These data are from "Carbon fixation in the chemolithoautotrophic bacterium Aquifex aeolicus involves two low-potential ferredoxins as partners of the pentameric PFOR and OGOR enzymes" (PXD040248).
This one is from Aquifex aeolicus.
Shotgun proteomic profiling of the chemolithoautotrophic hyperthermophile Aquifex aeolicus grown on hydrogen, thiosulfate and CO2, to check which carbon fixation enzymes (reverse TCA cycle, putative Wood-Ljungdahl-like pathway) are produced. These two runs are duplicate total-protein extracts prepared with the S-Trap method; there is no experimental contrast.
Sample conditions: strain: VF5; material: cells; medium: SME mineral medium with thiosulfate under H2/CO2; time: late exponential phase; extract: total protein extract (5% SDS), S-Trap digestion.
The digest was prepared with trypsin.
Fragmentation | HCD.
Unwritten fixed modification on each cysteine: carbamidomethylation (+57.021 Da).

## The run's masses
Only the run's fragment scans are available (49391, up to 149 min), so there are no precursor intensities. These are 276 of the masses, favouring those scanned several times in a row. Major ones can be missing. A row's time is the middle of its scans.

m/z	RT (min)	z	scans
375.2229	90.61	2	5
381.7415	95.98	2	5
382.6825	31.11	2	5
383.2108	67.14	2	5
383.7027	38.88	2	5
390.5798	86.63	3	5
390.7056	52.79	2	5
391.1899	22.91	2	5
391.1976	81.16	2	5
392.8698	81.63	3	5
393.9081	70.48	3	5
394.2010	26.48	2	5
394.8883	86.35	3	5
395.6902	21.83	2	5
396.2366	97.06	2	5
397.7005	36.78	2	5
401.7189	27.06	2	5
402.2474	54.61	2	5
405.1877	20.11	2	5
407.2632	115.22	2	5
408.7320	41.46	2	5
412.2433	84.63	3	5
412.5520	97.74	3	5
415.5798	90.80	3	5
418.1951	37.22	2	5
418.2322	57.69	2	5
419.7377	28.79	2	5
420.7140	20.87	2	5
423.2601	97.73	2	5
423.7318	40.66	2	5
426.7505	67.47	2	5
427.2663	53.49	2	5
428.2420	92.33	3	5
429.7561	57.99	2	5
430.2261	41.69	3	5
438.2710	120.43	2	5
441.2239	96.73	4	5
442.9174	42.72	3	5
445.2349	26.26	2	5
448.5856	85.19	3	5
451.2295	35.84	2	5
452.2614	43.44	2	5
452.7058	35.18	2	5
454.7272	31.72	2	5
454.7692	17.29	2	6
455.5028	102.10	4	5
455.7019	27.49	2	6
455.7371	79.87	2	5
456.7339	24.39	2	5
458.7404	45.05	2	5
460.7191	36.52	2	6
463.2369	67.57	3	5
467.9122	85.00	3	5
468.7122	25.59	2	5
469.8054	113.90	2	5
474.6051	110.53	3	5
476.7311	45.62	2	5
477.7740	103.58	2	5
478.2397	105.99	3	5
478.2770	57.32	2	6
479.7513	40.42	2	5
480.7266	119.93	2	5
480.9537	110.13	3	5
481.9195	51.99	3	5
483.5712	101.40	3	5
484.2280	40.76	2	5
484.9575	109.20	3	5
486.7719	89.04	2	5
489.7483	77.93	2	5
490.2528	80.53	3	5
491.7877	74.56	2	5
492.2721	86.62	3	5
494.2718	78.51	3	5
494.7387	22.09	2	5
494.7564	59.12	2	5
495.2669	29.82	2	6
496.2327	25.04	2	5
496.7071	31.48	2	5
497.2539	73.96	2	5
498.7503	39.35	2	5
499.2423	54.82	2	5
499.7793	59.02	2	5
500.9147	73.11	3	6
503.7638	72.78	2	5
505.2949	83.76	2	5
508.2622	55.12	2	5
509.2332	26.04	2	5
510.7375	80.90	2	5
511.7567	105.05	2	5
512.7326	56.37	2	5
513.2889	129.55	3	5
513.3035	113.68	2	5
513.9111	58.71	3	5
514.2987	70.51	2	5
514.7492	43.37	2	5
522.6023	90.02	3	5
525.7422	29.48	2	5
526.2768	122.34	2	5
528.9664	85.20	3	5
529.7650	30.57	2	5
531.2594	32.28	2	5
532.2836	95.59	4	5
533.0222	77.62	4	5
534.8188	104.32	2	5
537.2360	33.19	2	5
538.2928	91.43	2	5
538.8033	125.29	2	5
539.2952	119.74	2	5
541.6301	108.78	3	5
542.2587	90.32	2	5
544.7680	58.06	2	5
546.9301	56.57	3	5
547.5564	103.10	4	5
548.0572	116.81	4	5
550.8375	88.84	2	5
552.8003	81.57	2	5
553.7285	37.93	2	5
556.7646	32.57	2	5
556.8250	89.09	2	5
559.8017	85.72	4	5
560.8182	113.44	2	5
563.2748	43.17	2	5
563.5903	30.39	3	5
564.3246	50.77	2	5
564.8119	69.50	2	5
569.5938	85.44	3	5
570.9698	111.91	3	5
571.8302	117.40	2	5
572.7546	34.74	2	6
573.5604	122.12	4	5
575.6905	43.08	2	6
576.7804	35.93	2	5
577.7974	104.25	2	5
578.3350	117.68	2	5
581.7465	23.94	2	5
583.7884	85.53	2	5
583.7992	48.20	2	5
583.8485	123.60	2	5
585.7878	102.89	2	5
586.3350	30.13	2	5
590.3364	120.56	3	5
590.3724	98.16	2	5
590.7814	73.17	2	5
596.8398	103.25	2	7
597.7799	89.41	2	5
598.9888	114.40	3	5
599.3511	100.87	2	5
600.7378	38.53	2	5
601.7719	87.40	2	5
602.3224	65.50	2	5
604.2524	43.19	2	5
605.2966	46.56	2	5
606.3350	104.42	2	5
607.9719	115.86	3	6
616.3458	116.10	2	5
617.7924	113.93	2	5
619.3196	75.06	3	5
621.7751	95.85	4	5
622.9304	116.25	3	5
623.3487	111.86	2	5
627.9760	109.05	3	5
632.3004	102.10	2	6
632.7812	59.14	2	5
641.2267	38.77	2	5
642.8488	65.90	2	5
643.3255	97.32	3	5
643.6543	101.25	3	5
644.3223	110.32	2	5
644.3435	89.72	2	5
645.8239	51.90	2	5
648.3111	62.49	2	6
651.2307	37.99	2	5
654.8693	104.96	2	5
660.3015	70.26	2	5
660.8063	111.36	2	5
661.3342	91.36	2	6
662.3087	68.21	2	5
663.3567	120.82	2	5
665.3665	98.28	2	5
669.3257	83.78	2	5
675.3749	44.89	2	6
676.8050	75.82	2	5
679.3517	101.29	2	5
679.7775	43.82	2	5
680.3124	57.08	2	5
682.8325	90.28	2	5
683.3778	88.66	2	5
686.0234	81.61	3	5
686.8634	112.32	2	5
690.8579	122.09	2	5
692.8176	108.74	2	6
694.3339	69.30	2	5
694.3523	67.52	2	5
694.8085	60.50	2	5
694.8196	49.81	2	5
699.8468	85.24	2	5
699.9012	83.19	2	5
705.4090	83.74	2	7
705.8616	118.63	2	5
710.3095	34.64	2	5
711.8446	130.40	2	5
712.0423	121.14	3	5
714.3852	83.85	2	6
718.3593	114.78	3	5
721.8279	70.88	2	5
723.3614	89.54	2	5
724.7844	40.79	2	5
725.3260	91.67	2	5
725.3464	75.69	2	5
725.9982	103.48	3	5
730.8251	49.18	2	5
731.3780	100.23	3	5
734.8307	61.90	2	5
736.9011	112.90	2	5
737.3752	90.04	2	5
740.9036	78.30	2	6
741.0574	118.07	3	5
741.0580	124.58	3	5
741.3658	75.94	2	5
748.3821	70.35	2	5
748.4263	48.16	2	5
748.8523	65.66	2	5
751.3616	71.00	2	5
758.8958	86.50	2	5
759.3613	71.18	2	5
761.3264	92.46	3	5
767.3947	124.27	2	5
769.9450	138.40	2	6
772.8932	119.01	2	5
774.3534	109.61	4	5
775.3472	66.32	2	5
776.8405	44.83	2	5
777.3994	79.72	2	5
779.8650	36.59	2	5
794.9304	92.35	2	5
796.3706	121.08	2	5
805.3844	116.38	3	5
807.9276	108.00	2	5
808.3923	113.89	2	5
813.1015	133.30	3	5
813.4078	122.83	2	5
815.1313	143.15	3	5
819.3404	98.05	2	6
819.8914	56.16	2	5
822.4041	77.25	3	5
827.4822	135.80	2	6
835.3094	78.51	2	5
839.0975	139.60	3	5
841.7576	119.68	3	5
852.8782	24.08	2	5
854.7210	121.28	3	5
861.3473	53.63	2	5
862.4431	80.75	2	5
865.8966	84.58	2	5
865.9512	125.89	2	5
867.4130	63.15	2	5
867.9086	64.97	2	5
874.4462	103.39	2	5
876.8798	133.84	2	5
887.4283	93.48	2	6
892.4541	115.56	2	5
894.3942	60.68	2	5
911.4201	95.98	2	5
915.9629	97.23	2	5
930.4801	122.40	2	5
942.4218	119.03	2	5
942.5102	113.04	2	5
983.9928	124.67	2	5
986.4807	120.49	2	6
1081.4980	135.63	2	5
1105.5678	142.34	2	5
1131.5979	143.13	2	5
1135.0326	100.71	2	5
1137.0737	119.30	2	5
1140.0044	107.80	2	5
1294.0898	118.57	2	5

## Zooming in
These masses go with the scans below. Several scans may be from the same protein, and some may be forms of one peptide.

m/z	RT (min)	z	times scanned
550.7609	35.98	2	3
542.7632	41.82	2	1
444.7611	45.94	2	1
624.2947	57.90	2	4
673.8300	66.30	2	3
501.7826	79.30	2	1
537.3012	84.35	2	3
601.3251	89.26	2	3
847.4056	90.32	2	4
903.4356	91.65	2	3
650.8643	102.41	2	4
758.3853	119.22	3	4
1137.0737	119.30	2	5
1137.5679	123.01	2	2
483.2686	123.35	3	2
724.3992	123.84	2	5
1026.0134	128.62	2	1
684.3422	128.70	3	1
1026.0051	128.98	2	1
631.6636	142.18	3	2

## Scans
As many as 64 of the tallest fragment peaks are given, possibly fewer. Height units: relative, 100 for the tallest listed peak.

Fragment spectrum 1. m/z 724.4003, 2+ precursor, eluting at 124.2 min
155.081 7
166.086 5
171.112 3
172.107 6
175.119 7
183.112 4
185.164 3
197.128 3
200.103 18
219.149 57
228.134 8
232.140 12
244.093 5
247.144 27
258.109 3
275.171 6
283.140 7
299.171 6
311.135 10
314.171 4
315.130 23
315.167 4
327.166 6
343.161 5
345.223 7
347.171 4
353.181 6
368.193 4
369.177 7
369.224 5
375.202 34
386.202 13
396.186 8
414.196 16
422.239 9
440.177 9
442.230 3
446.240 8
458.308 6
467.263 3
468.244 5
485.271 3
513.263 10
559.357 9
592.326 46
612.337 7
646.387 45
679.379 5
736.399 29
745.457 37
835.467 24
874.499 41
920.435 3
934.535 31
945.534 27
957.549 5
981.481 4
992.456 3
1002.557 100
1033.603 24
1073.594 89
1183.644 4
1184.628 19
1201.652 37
Peptide: FVQAGAEVSTLLGR
Confidence: very high
From: ATP synthase subunit beta (atpD, O67828)
Peak identities: y1 = 175.119 | y2 = 232.140 | y3 = 345.223 | y4 = 458.308 | y5 = 559.357 | y6 = 646.387 | y7 = 745.457 | y8 = 874.499 | y9 = 945.534 | y10 = 1002.557 | y11 = 1073.594 | y12 = 1201.652 | b2 = 247.144 | b3 = 375.202 | b4 = 446.240 | y12-H2O = 1183.644 | y12-NH3 = 1184.628 | y12-H2O++ = 592.326 | a2 = 219.149 | internal-LG = 171.112 | internal-QA-CO = 172.107 | internal-QA = 200.103 | internal-VQ = 228.134 | internal-GAE = 258.109 | internal-VQA = 299.171

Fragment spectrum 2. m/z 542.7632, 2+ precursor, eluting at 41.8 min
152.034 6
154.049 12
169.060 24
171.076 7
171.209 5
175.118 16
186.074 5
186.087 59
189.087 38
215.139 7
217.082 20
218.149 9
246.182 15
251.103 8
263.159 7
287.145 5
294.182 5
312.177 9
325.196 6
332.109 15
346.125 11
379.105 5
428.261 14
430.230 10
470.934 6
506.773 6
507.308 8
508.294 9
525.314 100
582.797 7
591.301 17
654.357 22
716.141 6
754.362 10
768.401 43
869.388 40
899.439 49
Peptide: GQMNEPPGVR
Confidence: very high
From: ATP synthase subunit beta (atpD, O67828)
Peak identities: y1 = 175.118 | y4 = 428.261 | y5 = 525.314 | y5++ = 263.159 | y6 = 654.357 | y7 = 768.401 | y8 = 899.439 | b2 = 186.087 | b2-NH3 = 169.060

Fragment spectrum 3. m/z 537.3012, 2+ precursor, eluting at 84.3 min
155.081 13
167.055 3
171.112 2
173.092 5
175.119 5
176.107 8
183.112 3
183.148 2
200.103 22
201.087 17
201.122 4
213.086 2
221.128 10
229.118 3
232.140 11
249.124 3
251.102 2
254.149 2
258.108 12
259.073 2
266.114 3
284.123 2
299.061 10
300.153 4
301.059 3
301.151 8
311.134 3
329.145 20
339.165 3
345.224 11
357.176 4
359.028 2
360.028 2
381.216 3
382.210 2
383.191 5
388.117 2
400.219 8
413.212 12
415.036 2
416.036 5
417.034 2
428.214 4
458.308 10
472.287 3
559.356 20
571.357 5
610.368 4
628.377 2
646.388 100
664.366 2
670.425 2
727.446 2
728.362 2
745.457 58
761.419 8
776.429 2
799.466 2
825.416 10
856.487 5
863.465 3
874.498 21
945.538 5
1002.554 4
Relative to scan 1, this peptide measures about 374.20 Da lighter. Recurring here: that scan's y3, y4, y5, y6, y7, y8, y9 and y10.
Peptide: AGAEVSTLLGR
Confidence: very high
From: ATP synthase subunit beta (atpD, O67828)
Peak identities: y1 = 175.119 | y2 = 232.140 | y3 = 345.224 | y4 = 458.308 | y5 = 559.356 | y6 = 646.388 | y7 = 745.457 | y8 = 874.498 | y9 = 945.538 | y10 = 1002.554 | b3 = 200.103 | b4 = 329.145 | b5 = 428.214 | y6-H2O = 628.377 | y7-H2O = 727.446 | y8-H2O = 856.487 | b4-H2O = 311.134 | a4 = 301.151 | a5 = 400.219 | internal-LG = 171.112 | internal-AE-CO = 173.092 | internal-AE = 201.087 | internal-EV-CO = 201.122 | internal-EV = 229.118 | internal-GAE = 258.108 | internal-AEV = 300.153 | internal-GAEV = 357.176

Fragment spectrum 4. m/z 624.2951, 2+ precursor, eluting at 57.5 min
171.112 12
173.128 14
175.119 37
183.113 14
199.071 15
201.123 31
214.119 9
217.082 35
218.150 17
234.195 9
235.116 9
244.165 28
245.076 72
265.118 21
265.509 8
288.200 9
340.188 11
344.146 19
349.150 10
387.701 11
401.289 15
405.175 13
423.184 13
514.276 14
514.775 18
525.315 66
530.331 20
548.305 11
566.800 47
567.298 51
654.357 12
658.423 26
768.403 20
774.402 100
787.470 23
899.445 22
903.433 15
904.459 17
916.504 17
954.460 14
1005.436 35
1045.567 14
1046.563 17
Compared with scan 2, this peptide measures about 163.06 Da heavier. The peaks in common include that scan's y1, y5, y6, y7 and y8. Shifted by that mass: that scan's b2 to 349.150 (b3 here).
Peptide: YGQMNEPPGVR
Confidence: very high
From: ATP synthase subunit beta (atpD, O67828)
Peak identities: y1 = 175.119 | y5 = 525.315 | y6 = 654.357 | y7 = 768.403 | y8 = 899.445 | b3 = 349.150

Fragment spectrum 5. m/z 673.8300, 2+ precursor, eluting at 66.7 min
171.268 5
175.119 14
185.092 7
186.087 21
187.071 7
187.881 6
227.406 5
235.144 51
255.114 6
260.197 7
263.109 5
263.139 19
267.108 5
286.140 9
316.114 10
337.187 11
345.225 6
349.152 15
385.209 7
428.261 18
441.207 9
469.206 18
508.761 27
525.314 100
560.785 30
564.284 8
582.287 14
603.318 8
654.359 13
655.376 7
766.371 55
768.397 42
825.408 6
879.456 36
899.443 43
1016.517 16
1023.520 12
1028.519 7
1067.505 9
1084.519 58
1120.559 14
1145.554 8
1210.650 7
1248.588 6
Relative to scan 4, this peptide measures about 99.07 Da heavier. Recurring here: scan 4's y1, y5, y6, y7 and y8.
Peptide: VYGQMNEPPGVR
Confidence: very high
From: ATP synthase subunit beta (atpD, O67828)
Peak identities: y1 = 175.119 | y4 = 428.261 | y5 = 525.314 | y6 = 654.359 | y7 = 768.397 | y8 = 899.443 | y10 = 1084.519 | b2 = 263.139 | a2 = 235.144 | internal-GQ = 186.087 | internal-YGQ = 349.152

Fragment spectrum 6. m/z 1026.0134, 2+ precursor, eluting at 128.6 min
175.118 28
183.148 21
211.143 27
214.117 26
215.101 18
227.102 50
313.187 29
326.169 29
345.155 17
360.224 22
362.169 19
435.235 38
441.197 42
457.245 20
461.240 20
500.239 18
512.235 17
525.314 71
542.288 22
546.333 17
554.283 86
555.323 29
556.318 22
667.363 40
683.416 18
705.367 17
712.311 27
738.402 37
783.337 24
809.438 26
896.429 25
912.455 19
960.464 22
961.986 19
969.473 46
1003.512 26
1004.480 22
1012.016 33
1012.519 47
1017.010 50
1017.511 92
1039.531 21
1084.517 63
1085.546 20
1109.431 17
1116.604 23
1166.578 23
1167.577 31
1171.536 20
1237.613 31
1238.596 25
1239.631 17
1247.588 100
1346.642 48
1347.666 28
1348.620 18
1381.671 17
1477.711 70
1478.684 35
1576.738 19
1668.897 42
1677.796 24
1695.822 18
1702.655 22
Against scan 5, the neutral mass is about 704.37 Da heavier. Recurring here: that scan's y1, y5 and y10.
Peptide: LPYTVMVYGQMNEPPGVR
Confidence: high
From: ATP synthase subunit beta (atpD, O67828)
Peak identities: y1 = 175.118 | y5 = 525.314 | y10 = 1084.517 | y11 = 1247.588 | y12 = 1346.642 | y13 = 1477.711 | y14 = 1576.738 | y15 = 1677.796 | y17++ = 969.473 | b2 = 211.143 | b6 = 705.367 | y17-H2O++ = 960.464 | b4-H2O = 457.245 | b5-H2O = 556.318 | a2 = 183.148 | precursor-H2O++ = 1017.010 | precursor-NH3++ = 1017.511 | internal-PYT = 362.169 | internal-PYTV = 461.240

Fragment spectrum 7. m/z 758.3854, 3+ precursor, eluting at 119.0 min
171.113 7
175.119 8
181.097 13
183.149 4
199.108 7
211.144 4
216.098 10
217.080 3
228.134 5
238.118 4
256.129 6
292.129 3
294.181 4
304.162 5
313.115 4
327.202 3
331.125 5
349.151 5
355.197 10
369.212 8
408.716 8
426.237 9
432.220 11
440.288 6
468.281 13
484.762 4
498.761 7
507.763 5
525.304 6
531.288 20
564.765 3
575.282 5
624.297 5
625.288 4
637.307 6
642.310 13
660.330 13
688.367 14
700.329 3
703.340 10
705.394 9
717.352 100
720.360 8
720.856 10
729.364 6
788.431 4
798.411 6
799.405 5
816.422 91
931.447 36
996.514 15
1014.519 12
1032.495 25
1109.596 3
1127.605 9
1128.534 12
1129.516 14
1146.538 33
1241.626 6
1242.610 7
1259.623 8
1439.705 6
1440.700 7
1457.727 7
Peptide: LPSAVGYQPTLNTDVGEVQER
Confidence: very high
From: ATP synthase subunit beta (atpD, O67828)
Peak identities: y1 = 175.119 | y2 = 304.162 | y3 = 432.220 | y4 = 531.288 | y5 = 660.330 | y6 = 717.352 | y7++ = 408.716 | y8 = 931.447 | y9 = 1032.495 | y10 = 1146.538 | y11 = 1259.623 | y13++ = 729.364 | b2 = 211.144 | b4 = 369.212 | b5 = 468.281 | b6 = 525.304 | b7 = 688.367 | b8 = 816.422 | b10 = 1014.519 | b11 = 1127.605 | b14 = 1457.727 | y6-NH3 = 700.329 | y10-H2O = 1128.534 | y10-NH3 = 1129.516 | y10-H2O++ = 564.765 | y13-H2O++ = 720.360 | y13-NH3++ = 720.856 | b8-H2O = 798.411 | b8-NH3 = 799.405 | b10-H2O = 996.514 | b11-H2O = 1109.596 | b14-H2O = 1439.705 | b14-NH3 = 1440.700 | a2 = 183.149 | a5 = 440.288 | a8 = 788.431 | internal-AV = 171.113 | internal-PT-H2O = 181.097 | internal-PT = 199.108 | internal-NT = 216.098 | internal-TD = 217.080 | internal-LN = 228.134 | internal-PSA-H2O = 238.118 | internal-PSA = 256.129 | internal-YQ = 292.129 | internal-NTD-H2O = 313.115 | internal-NTD = 331.125 | internal-GYQ = 349.151 | internal-PSAV = 355.197 | internal-PTLN = 426.237 | internal-PSAVGY = 575.282 | internal-PTLNTD = 642.310

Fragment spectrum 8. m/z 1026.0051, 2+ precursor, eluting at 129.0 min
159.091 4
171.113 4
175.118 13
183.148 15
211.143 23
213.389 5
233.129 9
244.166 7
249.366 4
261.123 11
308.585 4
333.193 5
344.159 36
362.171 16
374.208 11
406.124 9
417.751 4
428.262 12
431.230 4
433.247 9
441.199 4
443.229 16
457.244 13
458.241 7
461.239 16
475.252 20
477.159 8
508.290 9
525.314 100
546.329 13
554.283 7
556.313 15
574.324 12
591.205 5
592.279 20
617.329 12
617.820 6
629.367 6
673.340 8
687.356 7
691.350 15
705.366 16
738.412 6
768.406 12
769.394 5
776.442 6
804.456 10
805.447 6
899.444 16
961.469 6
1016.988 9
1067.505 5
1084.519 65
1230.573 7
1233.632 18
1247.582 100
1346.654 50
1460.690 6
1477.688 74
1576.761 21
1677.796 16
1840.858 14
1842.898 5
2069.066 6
Same precursor as scan 6 and at about the same time. Recurring here: that scan's y1, y5, y10, y11, y12, y13, y14 and y15.
Peptide: LPYTVMVYGQMNEPPGVR
Confidence: very high
From: ATP synthase subunit beta (atpD, O67828)
Peak identities: y1 = 175.118 | y4 = 428.262 | y5 = 525.314 | y7 = 768.406 | y8 = 899.444 | y10 = 1084.519 | y11 = 1247.582 | y12 = 1346.654 | y13 = 1477.688 | y14 = 1576.761 | y15 = 1677.796 | y16 = 1840.858 | b2 = 211.143 | b3 = 374.208 | b4 = 475.252 | b5 = 574.324 | b6 = 705.366 | y5-NH3 = 508.290 | y10-NH3 = 1067.505 | y11-NH3 = 1230.573 | b4-H2O = 457.244 | b5-H2O = 556.313 | b6-H2O = 687.356 | a2 = 183.148 | a5 = 546.329 | precursor-H2O++ = 1016.988 | internal-PY-CO = 233.129 | internal-PY = 261.123 | internal-PYT-H2O = 344.159 | internal-PYT = 362.171 | internal-TVMV = 431.230 | internal-PYTV = 461.239 | internal-PYTVM = 592.279 | internal-PYTVMV = 691.350

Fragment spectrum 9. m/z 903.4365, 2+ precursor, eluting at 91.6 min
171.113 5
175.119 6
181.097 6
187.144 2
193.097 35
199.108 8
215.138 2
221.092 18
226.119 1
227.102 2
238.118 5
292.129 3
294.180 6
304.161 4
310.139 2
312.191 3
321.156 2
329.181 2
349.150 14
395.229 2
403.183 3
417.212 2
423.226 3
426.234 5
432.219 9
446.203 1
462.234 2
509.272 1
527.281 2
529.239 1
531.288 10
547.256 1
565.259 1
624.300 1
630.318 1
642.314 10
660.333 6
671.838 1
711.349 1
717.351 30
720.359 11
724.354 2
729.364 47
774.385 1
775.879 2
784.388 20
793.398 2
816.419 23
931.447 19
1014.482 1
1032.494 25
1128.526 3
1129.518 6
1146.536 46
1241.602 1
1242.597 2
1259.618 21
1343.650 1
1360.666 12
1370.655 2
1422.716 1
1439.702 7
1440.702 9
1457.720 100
Against scan 7, the neutral mass is about 467.28 Da lighter. Recurring here: scan 7's y2, y3, y4, y6, y8, y9, y11 and y13++. Shifted by that mass: that scan's b7 to 221.092 (b2 here), b8 to 349.150 (b3 here), b11 to 660.333 (b6 here).
Peptide: GYQPTLNTDVGEVQER
Confidence: very high
From: ATP synthase subunit beta (atpD, O67828)
Peak identities: y1 = 175.119 | y2 = 304.161 | y3 = 432.219 | y4 = 531.288 | y6 = 717.351 | y7 = 816.419 | y8 = 931.447 | y9 = 1032.494 | y11 = 1259.618 | y11++ = 630.318 | y12 = 1360.666 | y13 = 1457.720 | y13++ = 729.364 | y14++ = 793.398 | b2 = 221.092 | b3 = 349.150 | b4 = 446.203 | b6 = 660.333 | b11 = 1146.536 | y9-H2O = 1014.482 | y10-NH3++ = 565.259 | y11-H2O = 1241.602 | y11-NH3 = 1242.597 | y12-NH3 = 1343.650 | y12-H2O++ = 671.838 | y13-H2O = 1439.702 | y13-NH3 = 1440.702 | y13-H2O++ = 720.359 | y14-H2O++ = 784.388 | b5-H2O = 529.239 | b11-H2O = 1128.526 | b11-NH3 = 1129.518 | a2 = 193.097 | a3 = 321.156 | internal-PT-CO = 171.113 | internal-PT-H2O = 181.097 | internal-TL-CO = 187.144 | internal-PT = 199.108 | internal-TL = 215.138 | internal-QP = 226.119 | internal-YQ = 292.129 | internal-PTL-H2O = 294.180 | internal-PTL = 312.191 | internal-TLN = 329.181 | internal-PTLN = 426.234 | internal-PTLNT = 527.281

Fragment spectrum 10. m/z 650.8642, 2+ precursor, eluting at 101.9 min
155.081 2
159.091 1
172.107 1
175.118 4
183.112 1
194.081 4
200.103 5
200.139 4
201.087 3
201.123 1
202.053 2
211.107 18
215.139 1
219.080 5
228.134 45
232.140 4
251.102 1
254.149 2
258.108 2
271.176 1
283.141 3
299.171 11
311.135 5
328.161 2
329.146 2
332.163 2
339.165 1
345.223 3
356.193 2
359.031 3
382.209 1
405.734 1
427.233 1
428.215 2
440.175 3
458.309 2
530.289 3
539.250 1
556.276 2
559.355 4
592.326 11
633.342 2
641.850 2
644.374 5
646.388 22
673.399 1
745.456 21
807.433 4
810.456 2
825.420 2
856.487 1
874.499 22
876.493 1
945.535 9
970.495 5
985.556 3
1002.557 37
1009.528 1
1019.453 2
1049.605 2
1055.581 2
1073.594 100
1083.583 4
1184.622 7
Relative to scan 1, the neutral mass is about 147.07 Da lighter. Recurring here: that scan's y4, y5, y6, y7, y8, y9, y10 and y11. Moved by the same mass: that scan's b3 to 228.134 (b2 here), b4 to 299.171 (b3 here).
Peptide: VQAGAEVSTLLGR
Confidence: very high
From: ATP synthase subunit beta (atpD, O67828)
Peak identities: y1 = 175.118 | y2 = 232.140 | y3 = 345.223 | y4 = 458.309 | y5 = 559.355 | y6 = 646.388 | y7 = 745.456 | y8 = 874.499 | y9 = 945.535 | y10 = 1002.557 | y11 = 1073.594 | b2 = 228.134 | b3 = 299.171 | b4 = 356.193 | b5 = 427.233 | b6 = 556.276 | y8-H2O = 856.487 | y11-H2O = 1055.581 | y12-NH3 = 1184.622 | y12-H2O++ = 592.326 | b2-NH3 = 211.107 | b4-NH3 = 339.165 | b6-NH3 = 539.250 | a2 = 200.139 | a3 = 271.176 | internal-QA-CO = 172.107 | internal-QA = 200.103 | internal-AE = 201.087 | internal-TL = 215.139 | internal-GAE = 258.108 | internal-QAGA = 328.161 | internal-AGAE = 329.146

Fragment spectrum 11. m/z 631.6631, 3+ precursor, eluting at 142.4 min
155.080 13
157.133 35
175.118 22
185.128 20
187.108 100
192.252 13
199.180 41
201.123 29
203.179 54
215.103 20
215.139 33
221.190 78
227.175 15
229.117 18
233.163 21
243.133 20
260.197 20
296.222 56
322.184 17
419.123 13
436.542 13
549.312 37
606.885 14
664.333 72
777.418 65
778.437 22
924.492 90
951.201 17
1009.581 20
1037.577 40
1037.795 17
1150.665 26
Peptide: DVEGQDVLIFIDNIFR
Confidence: very high
From: ATP synthase subunit beta (atpD, O67828)
Peak identities: y1 = 175.118 | y2 = 322.184 | y4 = 549.312 | y5 = 664.333 | y6 = 777.418 | y7 = 924.492 | y8 = 1037.577 | y9 = 1150.665 | b2 = 215.103 | a2 = 187.108 | internal-LI-CO = 199.180 | internal-VE-CO = 201.123 | internal-LI = 227.175 | internal-VE = 229.117

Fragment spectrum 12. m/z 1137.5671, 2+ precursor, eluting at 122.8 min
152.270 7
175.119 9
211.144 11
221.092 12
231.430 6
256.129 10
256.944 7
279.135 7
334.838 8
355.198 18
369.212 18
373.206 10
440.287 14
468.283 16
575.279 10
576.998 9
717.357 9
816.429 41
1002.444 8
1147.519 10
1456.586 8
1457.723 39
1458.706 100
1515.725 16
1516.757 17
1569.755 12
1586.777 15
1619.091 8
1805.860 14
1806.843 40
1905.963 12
Against scan 7, the neutral mass is about 0.99 Da heavier. Shared peaks include that scan's b2, b4, b5, b8, y1 and y6. Shifted by that mass: that scan's b14 to 1458.706, y10 to 1147.519.
Peptide: LPSAVGYQPTLN(deam)TDVGEVQER
Confidence: moderate
From: ATP synthase subunit beta (atpD, O67828), if the peptide is right
Peak identities: y1 = 175.119 | y6 = 717.357 | y10 = 1147.519 | y14 = 1586.777 | y16 = 1806.843 | b2 = 211.144 | b4 = 369.212 | b5 = 468.283 | b8 = 816.429 | b14 = 1458.706 | y14-NH3 = 1569.755 | a5 = 440.287 | internal-GY = 221.092 | internal-PSA = 256.129 | internal-PSAV = 355.198 | internal-PSAVGY = 575.279

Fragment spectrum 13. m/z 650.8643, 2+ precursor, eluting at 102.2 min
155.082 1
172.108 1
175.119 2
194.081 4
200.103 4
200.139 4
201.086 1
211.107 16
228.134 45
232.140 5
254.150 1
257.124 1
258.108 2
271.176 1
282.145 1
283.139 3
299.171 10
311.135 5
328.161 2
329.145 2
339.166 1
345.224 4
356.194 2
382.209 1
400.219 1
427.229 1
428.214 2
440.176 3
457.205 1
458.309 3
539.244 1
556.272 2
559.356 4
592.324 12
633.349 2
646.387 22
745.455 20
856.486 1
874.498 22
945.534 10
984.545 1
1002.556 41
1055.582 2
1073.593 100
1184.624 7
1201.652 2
The same precursor as scan 10 and at about the same time. Shared peaks include scan 10's y4, y5, y6, y7, y8, y9, y10 and y11.
Peptide: VQAGAEVSTLLGR
Confidence: very high
From: ATP synthase subunit beta (atpD, O67828)
Peak identities: y1 = 175.119 | y2 = 232.140 | y3 = 345.224 | y4 = 458.309 | y5 = 559.356 | y6 = 646.387 | y7 = 745.455 | y8 = 874.498 | y9 = 945.534 | y10 = 1002.556 | y11 = 1073.593 | y12 = 1201.652 | b2 = 228.134 | b3 = 299.171 | b4 = 356.194 | b5 = 427.229 | b6 = 556.272 | y8-H2O = 856.486 | y10-H2O = 984.545 | y11-H2O = 1055.582 | y12-NH3 = 1184.624 | y12-H2O++ = 592.324 | b2-NH3 = 211.107 | b3-NH3 = 282.145 | b4-NH3 = 339.166 | b6-NH3 = 539.244 | a2 = 200.139 | a3 = 271.176 | internal-QA-CO = 172.108 | internal-QA = 200.103 | internal-AE = 201.086 | internal-QAG = 257.124 | internal-GAE = 258.108 | internal-QAGA = 328.161 | internal-AGAE = 329.145

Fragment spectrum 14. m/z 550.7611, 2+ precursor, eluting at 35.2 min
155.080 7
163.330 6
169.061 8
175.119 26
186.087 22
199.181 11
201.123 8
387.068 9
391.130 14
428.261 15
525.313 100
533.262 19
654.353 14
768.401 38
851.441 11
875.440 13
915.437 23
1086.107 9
Relative to scan 2, the neutral mass is about 16.00 Da heavier. The peaks in common include scan 2's b2, y1, y4, y5, y6 and y7. Shifted by that mass: that scan's y8 to 915.437.
Peptide: GQM(ox)NEPPGVR
Confidence: very high
From: ATP synthase subunit beta (atpD, O67828)
Peak identities: y1 = 175.119 | y4 = 428.261 | y5 = 525.313 | y6 = 654.353 | y7 = 768.401 | y8 = 915.437 | b2 = 186.087 | y8-CH4SO = 851.441 | b2-NH3 = 169.061 | internal-PG = 155.080 | internal-M(ox)NE = 391.130

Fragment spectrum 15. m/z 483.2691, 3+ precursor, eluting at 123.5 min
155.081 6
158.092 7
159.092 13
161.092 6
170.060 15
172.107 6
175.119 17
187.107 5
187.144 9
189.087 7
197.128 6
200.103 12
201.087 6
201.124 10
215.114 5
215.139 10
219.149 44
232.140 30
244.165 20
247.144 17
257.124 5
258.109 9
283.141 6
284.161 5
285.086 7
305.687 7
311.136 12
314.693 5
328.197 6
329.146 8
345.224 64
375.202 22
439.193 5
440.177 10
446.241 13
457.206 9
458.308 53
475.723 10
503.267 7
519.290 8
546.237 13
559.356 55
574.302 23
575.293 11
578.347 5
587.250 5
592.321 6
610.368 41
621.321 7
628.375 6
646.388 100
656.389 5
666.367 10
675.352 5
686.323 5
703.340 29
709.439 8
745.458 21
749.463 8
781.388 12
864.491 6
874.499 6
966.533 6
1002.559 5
Same neutral mass as scan 1, at another charge. Shared peaks include scan 1's y2, y3, y4, y5, y6, y7, y8 and y10.
Peptide: FVQAGAEVSTLLGR
Confidence: very high
From: ATP synthase subunit beta (atpD, O67828)
Peak identities: y1 = 175.119 | y2 = 232.140 | y3 = 345.224 | y4 = 458.308 | y5 = 559.356 | y6 = 646.388 | y7 = 745.458 | y8 = 874.499 | y10 = 1002.559 | b2 = 247.144 | b3 = 375.202 | b4 = 446.241 | b6 = 574.302 | b7 = 703.340 | y1-NH3 = 158.092 | y2-NH3 = 215.114 | y3-NH3 = 328.197 | y6-H2O = 628.375 | y6-H2O++ = 314.693 | y12-H2O++ = 592.321 | a2 = 219.149 | internal-ST-CO = 161.092 | internal-QA-CO = 172.107 | internal-VS = 187.107 | internal-TL-CO = 187.144 | internal-ST = 189.087 | internal-TL-H2O = 197.128 | internal-QA = 200.103 | internal-AE = 201.087 | internal-TL = 215.139 | internal-QAG = 257.124 | internal-GAE = 258.109 | internal-AGAE = 329.146

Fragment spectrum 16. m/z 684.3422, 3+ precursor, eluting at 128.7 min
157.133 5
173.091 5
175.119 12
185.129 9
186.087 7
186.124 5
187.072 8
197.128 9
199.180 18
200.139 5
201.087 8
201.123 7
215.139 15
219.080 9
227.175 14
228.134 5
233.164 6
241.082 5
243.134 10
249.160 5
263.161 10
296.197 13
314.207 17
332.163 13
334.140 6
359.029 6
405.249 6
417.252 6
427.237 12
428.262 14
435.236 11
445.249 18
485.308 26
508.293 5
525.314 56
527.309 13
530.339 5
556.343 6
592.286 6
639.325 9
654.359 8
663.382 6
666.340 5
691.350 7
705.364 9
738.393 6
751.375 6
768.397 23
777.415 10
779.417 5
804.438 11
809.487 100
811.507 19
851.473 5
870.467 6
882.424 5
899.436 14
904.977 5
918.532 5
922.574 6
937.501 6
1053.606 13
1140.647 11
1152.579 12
Same neutral mass as scan 6, in a different charge state and at about the same time. Recurring here: that scan's b6, y1 and y5.
Peptide: LPYTVMVYGQMNEPPGVR
Confidence: high
From: ATP synthase subunit beta (atpD, O67828)
Peak identities: y1 = 175.119 | y4 = 428.262 | y5 = 525.314 | y5++ = 263.161 | y6 = 654.359 | y7 = 768.397 | y8 = 899.436 | b6 = 705.364 | b7 = 804.438 | b10 = 1152.579 | y5-NH3 = 508.293 | y7-NH3 = 751.375 | y8-NH3 = 882.424 | internal-TVM = 332.163 | internal-PYTVMV = 691.350

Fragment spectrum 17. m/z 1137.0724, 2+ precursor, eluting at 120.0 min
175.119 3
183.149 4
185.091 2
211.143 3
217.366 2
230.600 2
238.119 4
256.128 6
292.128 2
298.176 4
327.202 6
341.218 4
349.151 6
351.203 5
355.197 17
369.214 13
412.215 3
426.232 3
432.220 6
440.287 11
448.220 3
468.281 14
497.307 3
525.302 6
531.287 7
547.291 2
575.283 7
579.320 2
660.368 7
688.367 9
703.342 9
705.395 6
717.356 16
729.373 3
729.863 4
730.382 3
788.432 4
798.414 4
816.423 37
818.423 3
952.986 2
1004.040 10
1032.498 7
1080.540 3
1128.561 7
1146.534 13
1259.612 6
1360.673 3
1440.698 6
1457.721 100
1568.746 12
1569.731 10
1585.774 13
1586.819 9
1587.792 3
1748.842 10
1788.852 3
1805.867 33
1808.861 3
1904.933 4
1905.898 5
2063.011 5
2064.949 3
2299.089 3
The same neutral mass as scan 7, in a different charge state. The peaks in common include scan 7's y1, y3, y4, y6, y9, y10, y11 and y13++.
Peptide: LPSAVGYQPTLNTDVGEVQER
Confidence: very high
From: ATP synthase subunit beta (atpD, O67828)
Peak identities: y1 = 175.119 | y3 = 432.220 | y4 = 531.287 | y6 = 717.356 | y9 = 1032.498 | y10 = 1146.534 | y11 = 1259.612 | y12 = 1360.673 | y13++ = 729.373 | y14 = 1585.774 | y15 = 1748.842 | y16 = 1805.867 | y17 = 1904.933 | y17++ = 952.986 | y19 = 2063.011 | y20++ = 1080.540 | b2 = 211.143 | b3 = 298.176 | b4 = 369.214 | b5 = 468.281 | b6 = 525.302 | b7 = 688.367 | b8 = 816.423 | b14 = 1457.721 | y14-NH3 = 1568.746 | y16-NH3 = 1788.852 | b4-H2O = 351.203 | b8-H2O = 798.414 | b14-NH3 = 1440.698 | a2 = 183.149 | a4 = 341.218 | a5 = 440.287 | a6 = 497.307 | a7 = 660.368 | a8 = 788.432 | precursor-NH3++ = 1128.561 | internal-PS = 185.091 | internal-PSA-H2O = 238.119 | internal-PSA = 256.128 | internal-YQ = 292.128 | internal-GYQ = 349.151 | internal-PSAV = 355.197 | internal-PTLN = 426.232 | internal-VGYQ = 448.220 | internal-PSAVGY = 575.283

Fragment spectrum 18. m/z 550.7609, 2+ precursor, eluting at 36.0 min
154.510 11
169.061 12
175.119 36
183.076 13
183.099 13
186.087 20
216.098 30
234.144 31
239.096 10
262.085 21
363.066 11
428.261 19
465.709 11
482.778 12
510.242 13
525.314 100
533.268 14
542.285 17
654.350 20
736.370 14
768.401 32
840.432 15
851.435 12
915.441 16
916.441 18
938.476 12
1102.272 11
The same precursor as scan 14. Recurring here: that scan's b2, y1, y4, y5, y6, y7 and y8.
Peptide: GQM(ox)NEPPGVR
Confidence: very high
From: ATP synthase subunit beta (atpD, O67828)
Peak identities: y1 = 175.119 | y4 = 428.261 | y5 = 525.314 | y6 = 654.350 | y7 = 768.401 | y8 = 915.441 | b2 = 186.087 | y8-CH4SO = 851.435 | b2-NH3 = 169.061 | internal-M(ox)N = 262.085 | y8 iso1 = 916.441

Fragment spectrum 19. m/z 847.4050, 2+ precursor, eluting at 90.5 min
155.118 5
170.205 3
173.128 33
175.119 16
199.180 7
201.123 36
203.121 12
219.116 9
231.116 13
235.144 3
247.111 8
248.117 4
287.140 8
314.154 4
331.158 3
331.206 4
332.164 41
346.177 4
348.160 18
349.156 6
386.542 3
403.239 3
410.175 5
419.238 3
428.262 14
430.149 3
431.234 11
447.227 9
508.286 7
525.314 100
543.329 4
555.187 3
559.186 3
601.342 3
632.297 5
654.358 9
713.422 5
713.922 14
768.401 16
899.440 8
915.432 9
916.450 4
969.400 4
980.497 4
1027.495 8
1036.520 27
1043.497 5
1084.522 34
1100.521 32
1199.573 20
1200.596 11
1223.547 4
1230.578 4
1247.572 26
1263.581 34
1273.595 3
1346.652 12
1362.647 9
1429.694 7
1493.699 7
Against scan 14, the neutral mass is about 593.29 Da heavier. Recurring here: scan 14's y1, y4, y5, y6, y7 and y8.
Peptide: TVMVYGQM(ox)NEPPGVR
Confidence: very high
From: ATP synthase subunit beta (atpD, O67828)
Peak identities: y1 = 175.119 | y3 = 331.206 | y4 = 428.262 | y5 = 525.314 | y6 = 654.358 | y7 = 768.401 | y8 = 915.432 | y9 = 1043.497 | y10 = 1100.521 | y11 = 1263.581 | y11++ = 632.297 | y12 = 1362.647 | y13 = 1493.699 | b2 = 201.123 | b3 = 332.164 | b4 = 431.234 | y5-NH3 = 508.286 | y10-CH4SO = 1036.520 | y13-CH4SO = 1429.694 | b3-H2O = 314.154 | a2 = 173.128 | a4 = 403.239 | internal-VM-CO = 203.121 | internal-VM = 231.116

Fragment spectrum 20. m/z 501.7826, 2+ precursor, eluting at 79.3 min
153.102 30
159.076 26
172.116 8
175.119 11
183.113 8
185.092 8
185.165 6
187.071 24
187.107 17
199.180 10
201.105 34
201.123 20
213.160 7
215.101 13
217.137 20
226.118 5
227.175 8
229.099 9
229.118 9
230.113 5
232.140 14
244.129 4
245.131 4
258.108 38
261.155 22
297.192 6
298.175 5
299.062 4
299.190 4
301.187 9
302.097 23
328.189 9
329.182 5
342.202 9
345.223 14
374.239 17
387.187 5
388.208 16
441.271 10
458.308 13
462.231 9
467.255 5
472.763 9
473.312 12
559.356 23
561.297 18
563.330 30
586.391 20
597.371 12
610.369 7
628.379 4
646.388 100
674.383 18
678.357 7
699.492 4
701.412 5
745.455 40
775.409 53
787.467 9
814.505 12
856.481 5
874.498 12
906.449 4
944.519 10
Relative to scan 3, the neutral mass is about 71.04 Da lighter. Shared peaks include that scan's y1, y2, y3, y4, y5, y6, y7 and y8. Moved by the same mass: scan 3's b4 to 258.108 (b3 here).
Peptide: GAEVSTLLGR
Confidence: very high
From: ATP synthase subunit beta (atpD, O67828)
Peak identities: y1 = 175.119 | y2 = 232.140 | y3 = 345.223 | y4 = 458.308 | y5 = 559.356 | y6 = 646.388 | y7 = 745.455 | y8 = 874.498 | b3 = 258.108 | y6-H2O = 628.379 | y8-H2O = 856.481 | a3 = 230.113 | internal-AEVS = 387.187

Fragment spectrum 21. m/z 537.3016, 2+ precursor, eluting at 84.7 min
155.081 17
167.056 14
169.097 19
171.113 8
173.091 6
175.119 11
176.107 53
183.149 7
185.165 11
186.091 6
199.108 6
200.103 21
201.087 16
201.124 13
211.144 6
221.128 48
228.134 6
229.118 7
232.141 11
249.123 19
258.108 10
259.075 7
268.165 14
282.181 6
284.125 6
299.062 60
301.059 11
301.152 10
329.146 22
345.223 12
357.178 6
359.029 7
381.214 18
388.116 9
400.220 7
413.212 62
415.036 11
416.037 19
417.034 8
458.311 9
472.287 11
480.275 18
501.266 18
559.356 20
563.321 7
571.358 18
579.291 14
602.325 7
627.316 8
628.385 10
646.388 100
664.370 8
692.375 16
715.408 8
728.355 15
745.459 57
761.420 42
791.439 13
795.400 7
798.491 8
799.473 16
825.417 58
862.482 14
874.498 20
The same precursor as scan 3 and at about the same time. Shared peaks include scan 3's y1, y2, y3, y4, y5, y6, y7 and y8.
Peptide: AGAEVSTLLGR
Confidence: very high
From: ATP synthase subunit beta (atpD, O67828)
Peak identities: y1 = 175.119 | y2 = 232.141 | y3 = 345.223 | y4 = 458.311 | y5 = 559.356 | y6 = 646.388 | y7 = 745.459 | y8 = 874.498 | b3 = 200.103 | b4 = 329.146 | a4 = 301.152 | internal-GAE = 258.108 | internal-GAEV = 357.178

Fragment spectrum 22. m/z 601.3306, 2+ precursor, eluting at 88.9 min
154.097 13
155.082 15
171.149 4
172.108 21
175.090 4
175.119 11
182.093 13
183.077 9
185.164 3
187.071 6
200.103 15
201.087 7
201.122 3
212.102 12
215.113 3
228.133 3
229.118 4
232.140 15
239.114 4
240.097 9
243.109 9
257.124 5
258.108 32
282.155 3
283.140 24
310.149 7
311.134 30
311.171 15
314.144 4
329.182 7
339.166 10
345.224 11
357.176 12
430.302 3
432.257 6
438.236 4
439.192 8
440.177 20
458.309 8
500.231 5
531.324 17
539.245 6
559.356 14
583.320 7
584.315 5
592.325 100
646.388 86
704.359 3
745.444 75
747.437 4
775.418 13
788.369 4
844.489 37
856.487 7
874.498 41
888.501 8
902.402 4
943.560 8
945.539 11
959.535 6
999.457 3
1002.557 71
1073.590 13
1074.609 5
Compared with scan 10, this peptide measures about 99.07 Da lighter. Shared peaks include scan 10's y3, y4, y5, y6, y8, y9, y10 and y11. Moved by the same mass: that scan's b3 to 200.103 (b2 here), b4 to 257.124 (b3 here).
Peptide: QAGAEVSTLLGR
Confidence: very high
From: ATP synthase subunit beta (atpD, O67828)
Peak identities: y1 = 175.119 | y2 = 232.140 | y3 = 345.224 | y4 = 458.309 | y5 = 559.356 | y6 = 646.388 | y8 = 874.498 | y9 = 945.539 | y10 = 1002.557 | y11 = 1073.590 | b2 = 200.103 | b3 = 257.124 | y2-NH3 = 215.113 | y8-H2O = 856.487 | b2-H2O = 182.093 | b2-NH3 = 183.077 | b3-H2O = 239.114 | b3-NH3 = 240.097 | b4-H2O = 310.149 | b4-NH3 = 311.134 | b5-H2O = 439.192 | b5-NH3 = 440.177 | b6-NH3 = 539.245 | a2 = 172.108 | precursor-H2O++ = 592.325 | internal-AE = 201.087 | internal-EV-CO = 201.122 | internal-EV = 229.118 | internal-GAE = 258.108 | internal-GAEV = 357.176

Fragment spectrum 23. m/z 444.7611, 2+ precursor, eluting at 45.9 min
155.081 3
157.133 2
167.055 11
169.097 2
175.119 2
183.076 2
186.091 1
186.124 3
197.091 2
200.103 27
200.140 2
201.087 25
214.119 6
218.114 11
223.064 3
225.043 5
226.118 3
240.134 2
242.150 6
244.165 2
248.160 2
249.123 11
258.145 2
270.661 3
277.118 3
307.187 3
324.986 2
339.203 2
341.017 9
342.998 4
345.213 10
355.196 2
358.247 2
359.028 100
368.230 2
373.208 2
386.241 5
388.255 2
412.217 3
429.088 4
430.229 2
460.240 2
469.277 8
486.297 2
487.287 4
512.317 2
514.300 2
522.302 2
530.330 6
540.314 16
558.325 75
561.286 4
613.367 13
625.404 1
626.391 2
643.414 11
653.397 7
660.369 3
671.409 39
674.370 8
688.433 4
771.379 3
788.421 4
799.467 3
Peptide: KGSITAIQA
Confidence: very high
From: ATP synthase subunit beta (atpD, O67828)
Peak identities: y2 = 218.114 | b2 = 186.124 | b4 = 386.241 | b5 = 487.287 | b6 = 558.325 | b7 = 671.409 | b8 = 799.467 | y2-H2O = 200.103 | y2-NH3 = 201.087 | b2-NH3 = 169.097 | b4-H2O = 368.230 | b5-H2O = 469.277 | b6-H2O = 540.314 | b6-H2O++ = 270.661 | b7-H2O = 653.397 | a4 = 358.247 | a6 = 530.330 | a7 = 643.414 | internal-GSI-H2O = 240.134 | internal-GSI = 258.145 | internal-SITA = 373.208

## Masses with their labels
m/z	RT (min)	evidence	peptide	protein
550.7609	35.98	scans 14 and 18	GQM(ox)NEPPGVR	atpD
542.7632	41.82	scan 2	GQMNEPPGVR	atpD
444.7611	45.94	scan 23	KGSITAIQA	atpD
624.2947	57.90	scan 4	YGQMNEPPGVR	atpD
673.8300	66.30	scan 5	VYGQMNEPPGVR	atpD
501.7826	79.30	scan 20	GAEVSTLLGR	atpD
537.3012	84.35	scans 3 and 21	AGAEVSTLLGR	atpD
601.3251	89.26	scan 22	QAGAEVSTLLGR	atpD
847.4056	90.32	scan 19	TVMVYGQM(ox)NEPPGVR	atpD
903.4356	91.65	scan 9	GYQPTLNTDVGEVQER	atpD
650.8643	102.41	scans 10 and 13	VQAGAEVSTLLGR	atpD
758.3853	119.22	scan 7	LPSAVGYQPTLNTDVGEVQER	atpD
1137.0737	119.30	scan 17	LPSAVGYQPTLNTDVGEVQER	atpD
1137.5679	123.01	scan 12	LPSAVGYQPTLN(deam)TDVGEVQER (uncertain)	atpD, if the peptide is right
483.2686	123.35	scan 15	FVQAGAEVSTLLGR	atpD
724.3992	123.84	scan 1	FVQAGAEVSTLLGR	atpD
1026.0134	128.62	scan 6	LPYTVMVYGQMNEPPGVR	atpD
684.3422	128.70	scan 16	LPYTVMVYGQMNEPPGVR	atpD
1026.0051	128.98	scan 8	LPYTVMVYGQMNEPPGVR	atpD
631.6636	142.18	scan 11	DVEGQDVLIFIDNIFR	atpD

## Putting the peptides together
- Scans 1, 2, 3, 4, 5, 6, 7, 8, 9, 10, 11, 13, 14, 15, 16, 17, 18, 19, 20, 21, 22 and 23: 14 peptides of ATP synthase subunit beta (atpD, O67828). These scans cover residues 213-230, 246-296 and 302-310 of its 478 residues. Scan 12 may belong here too.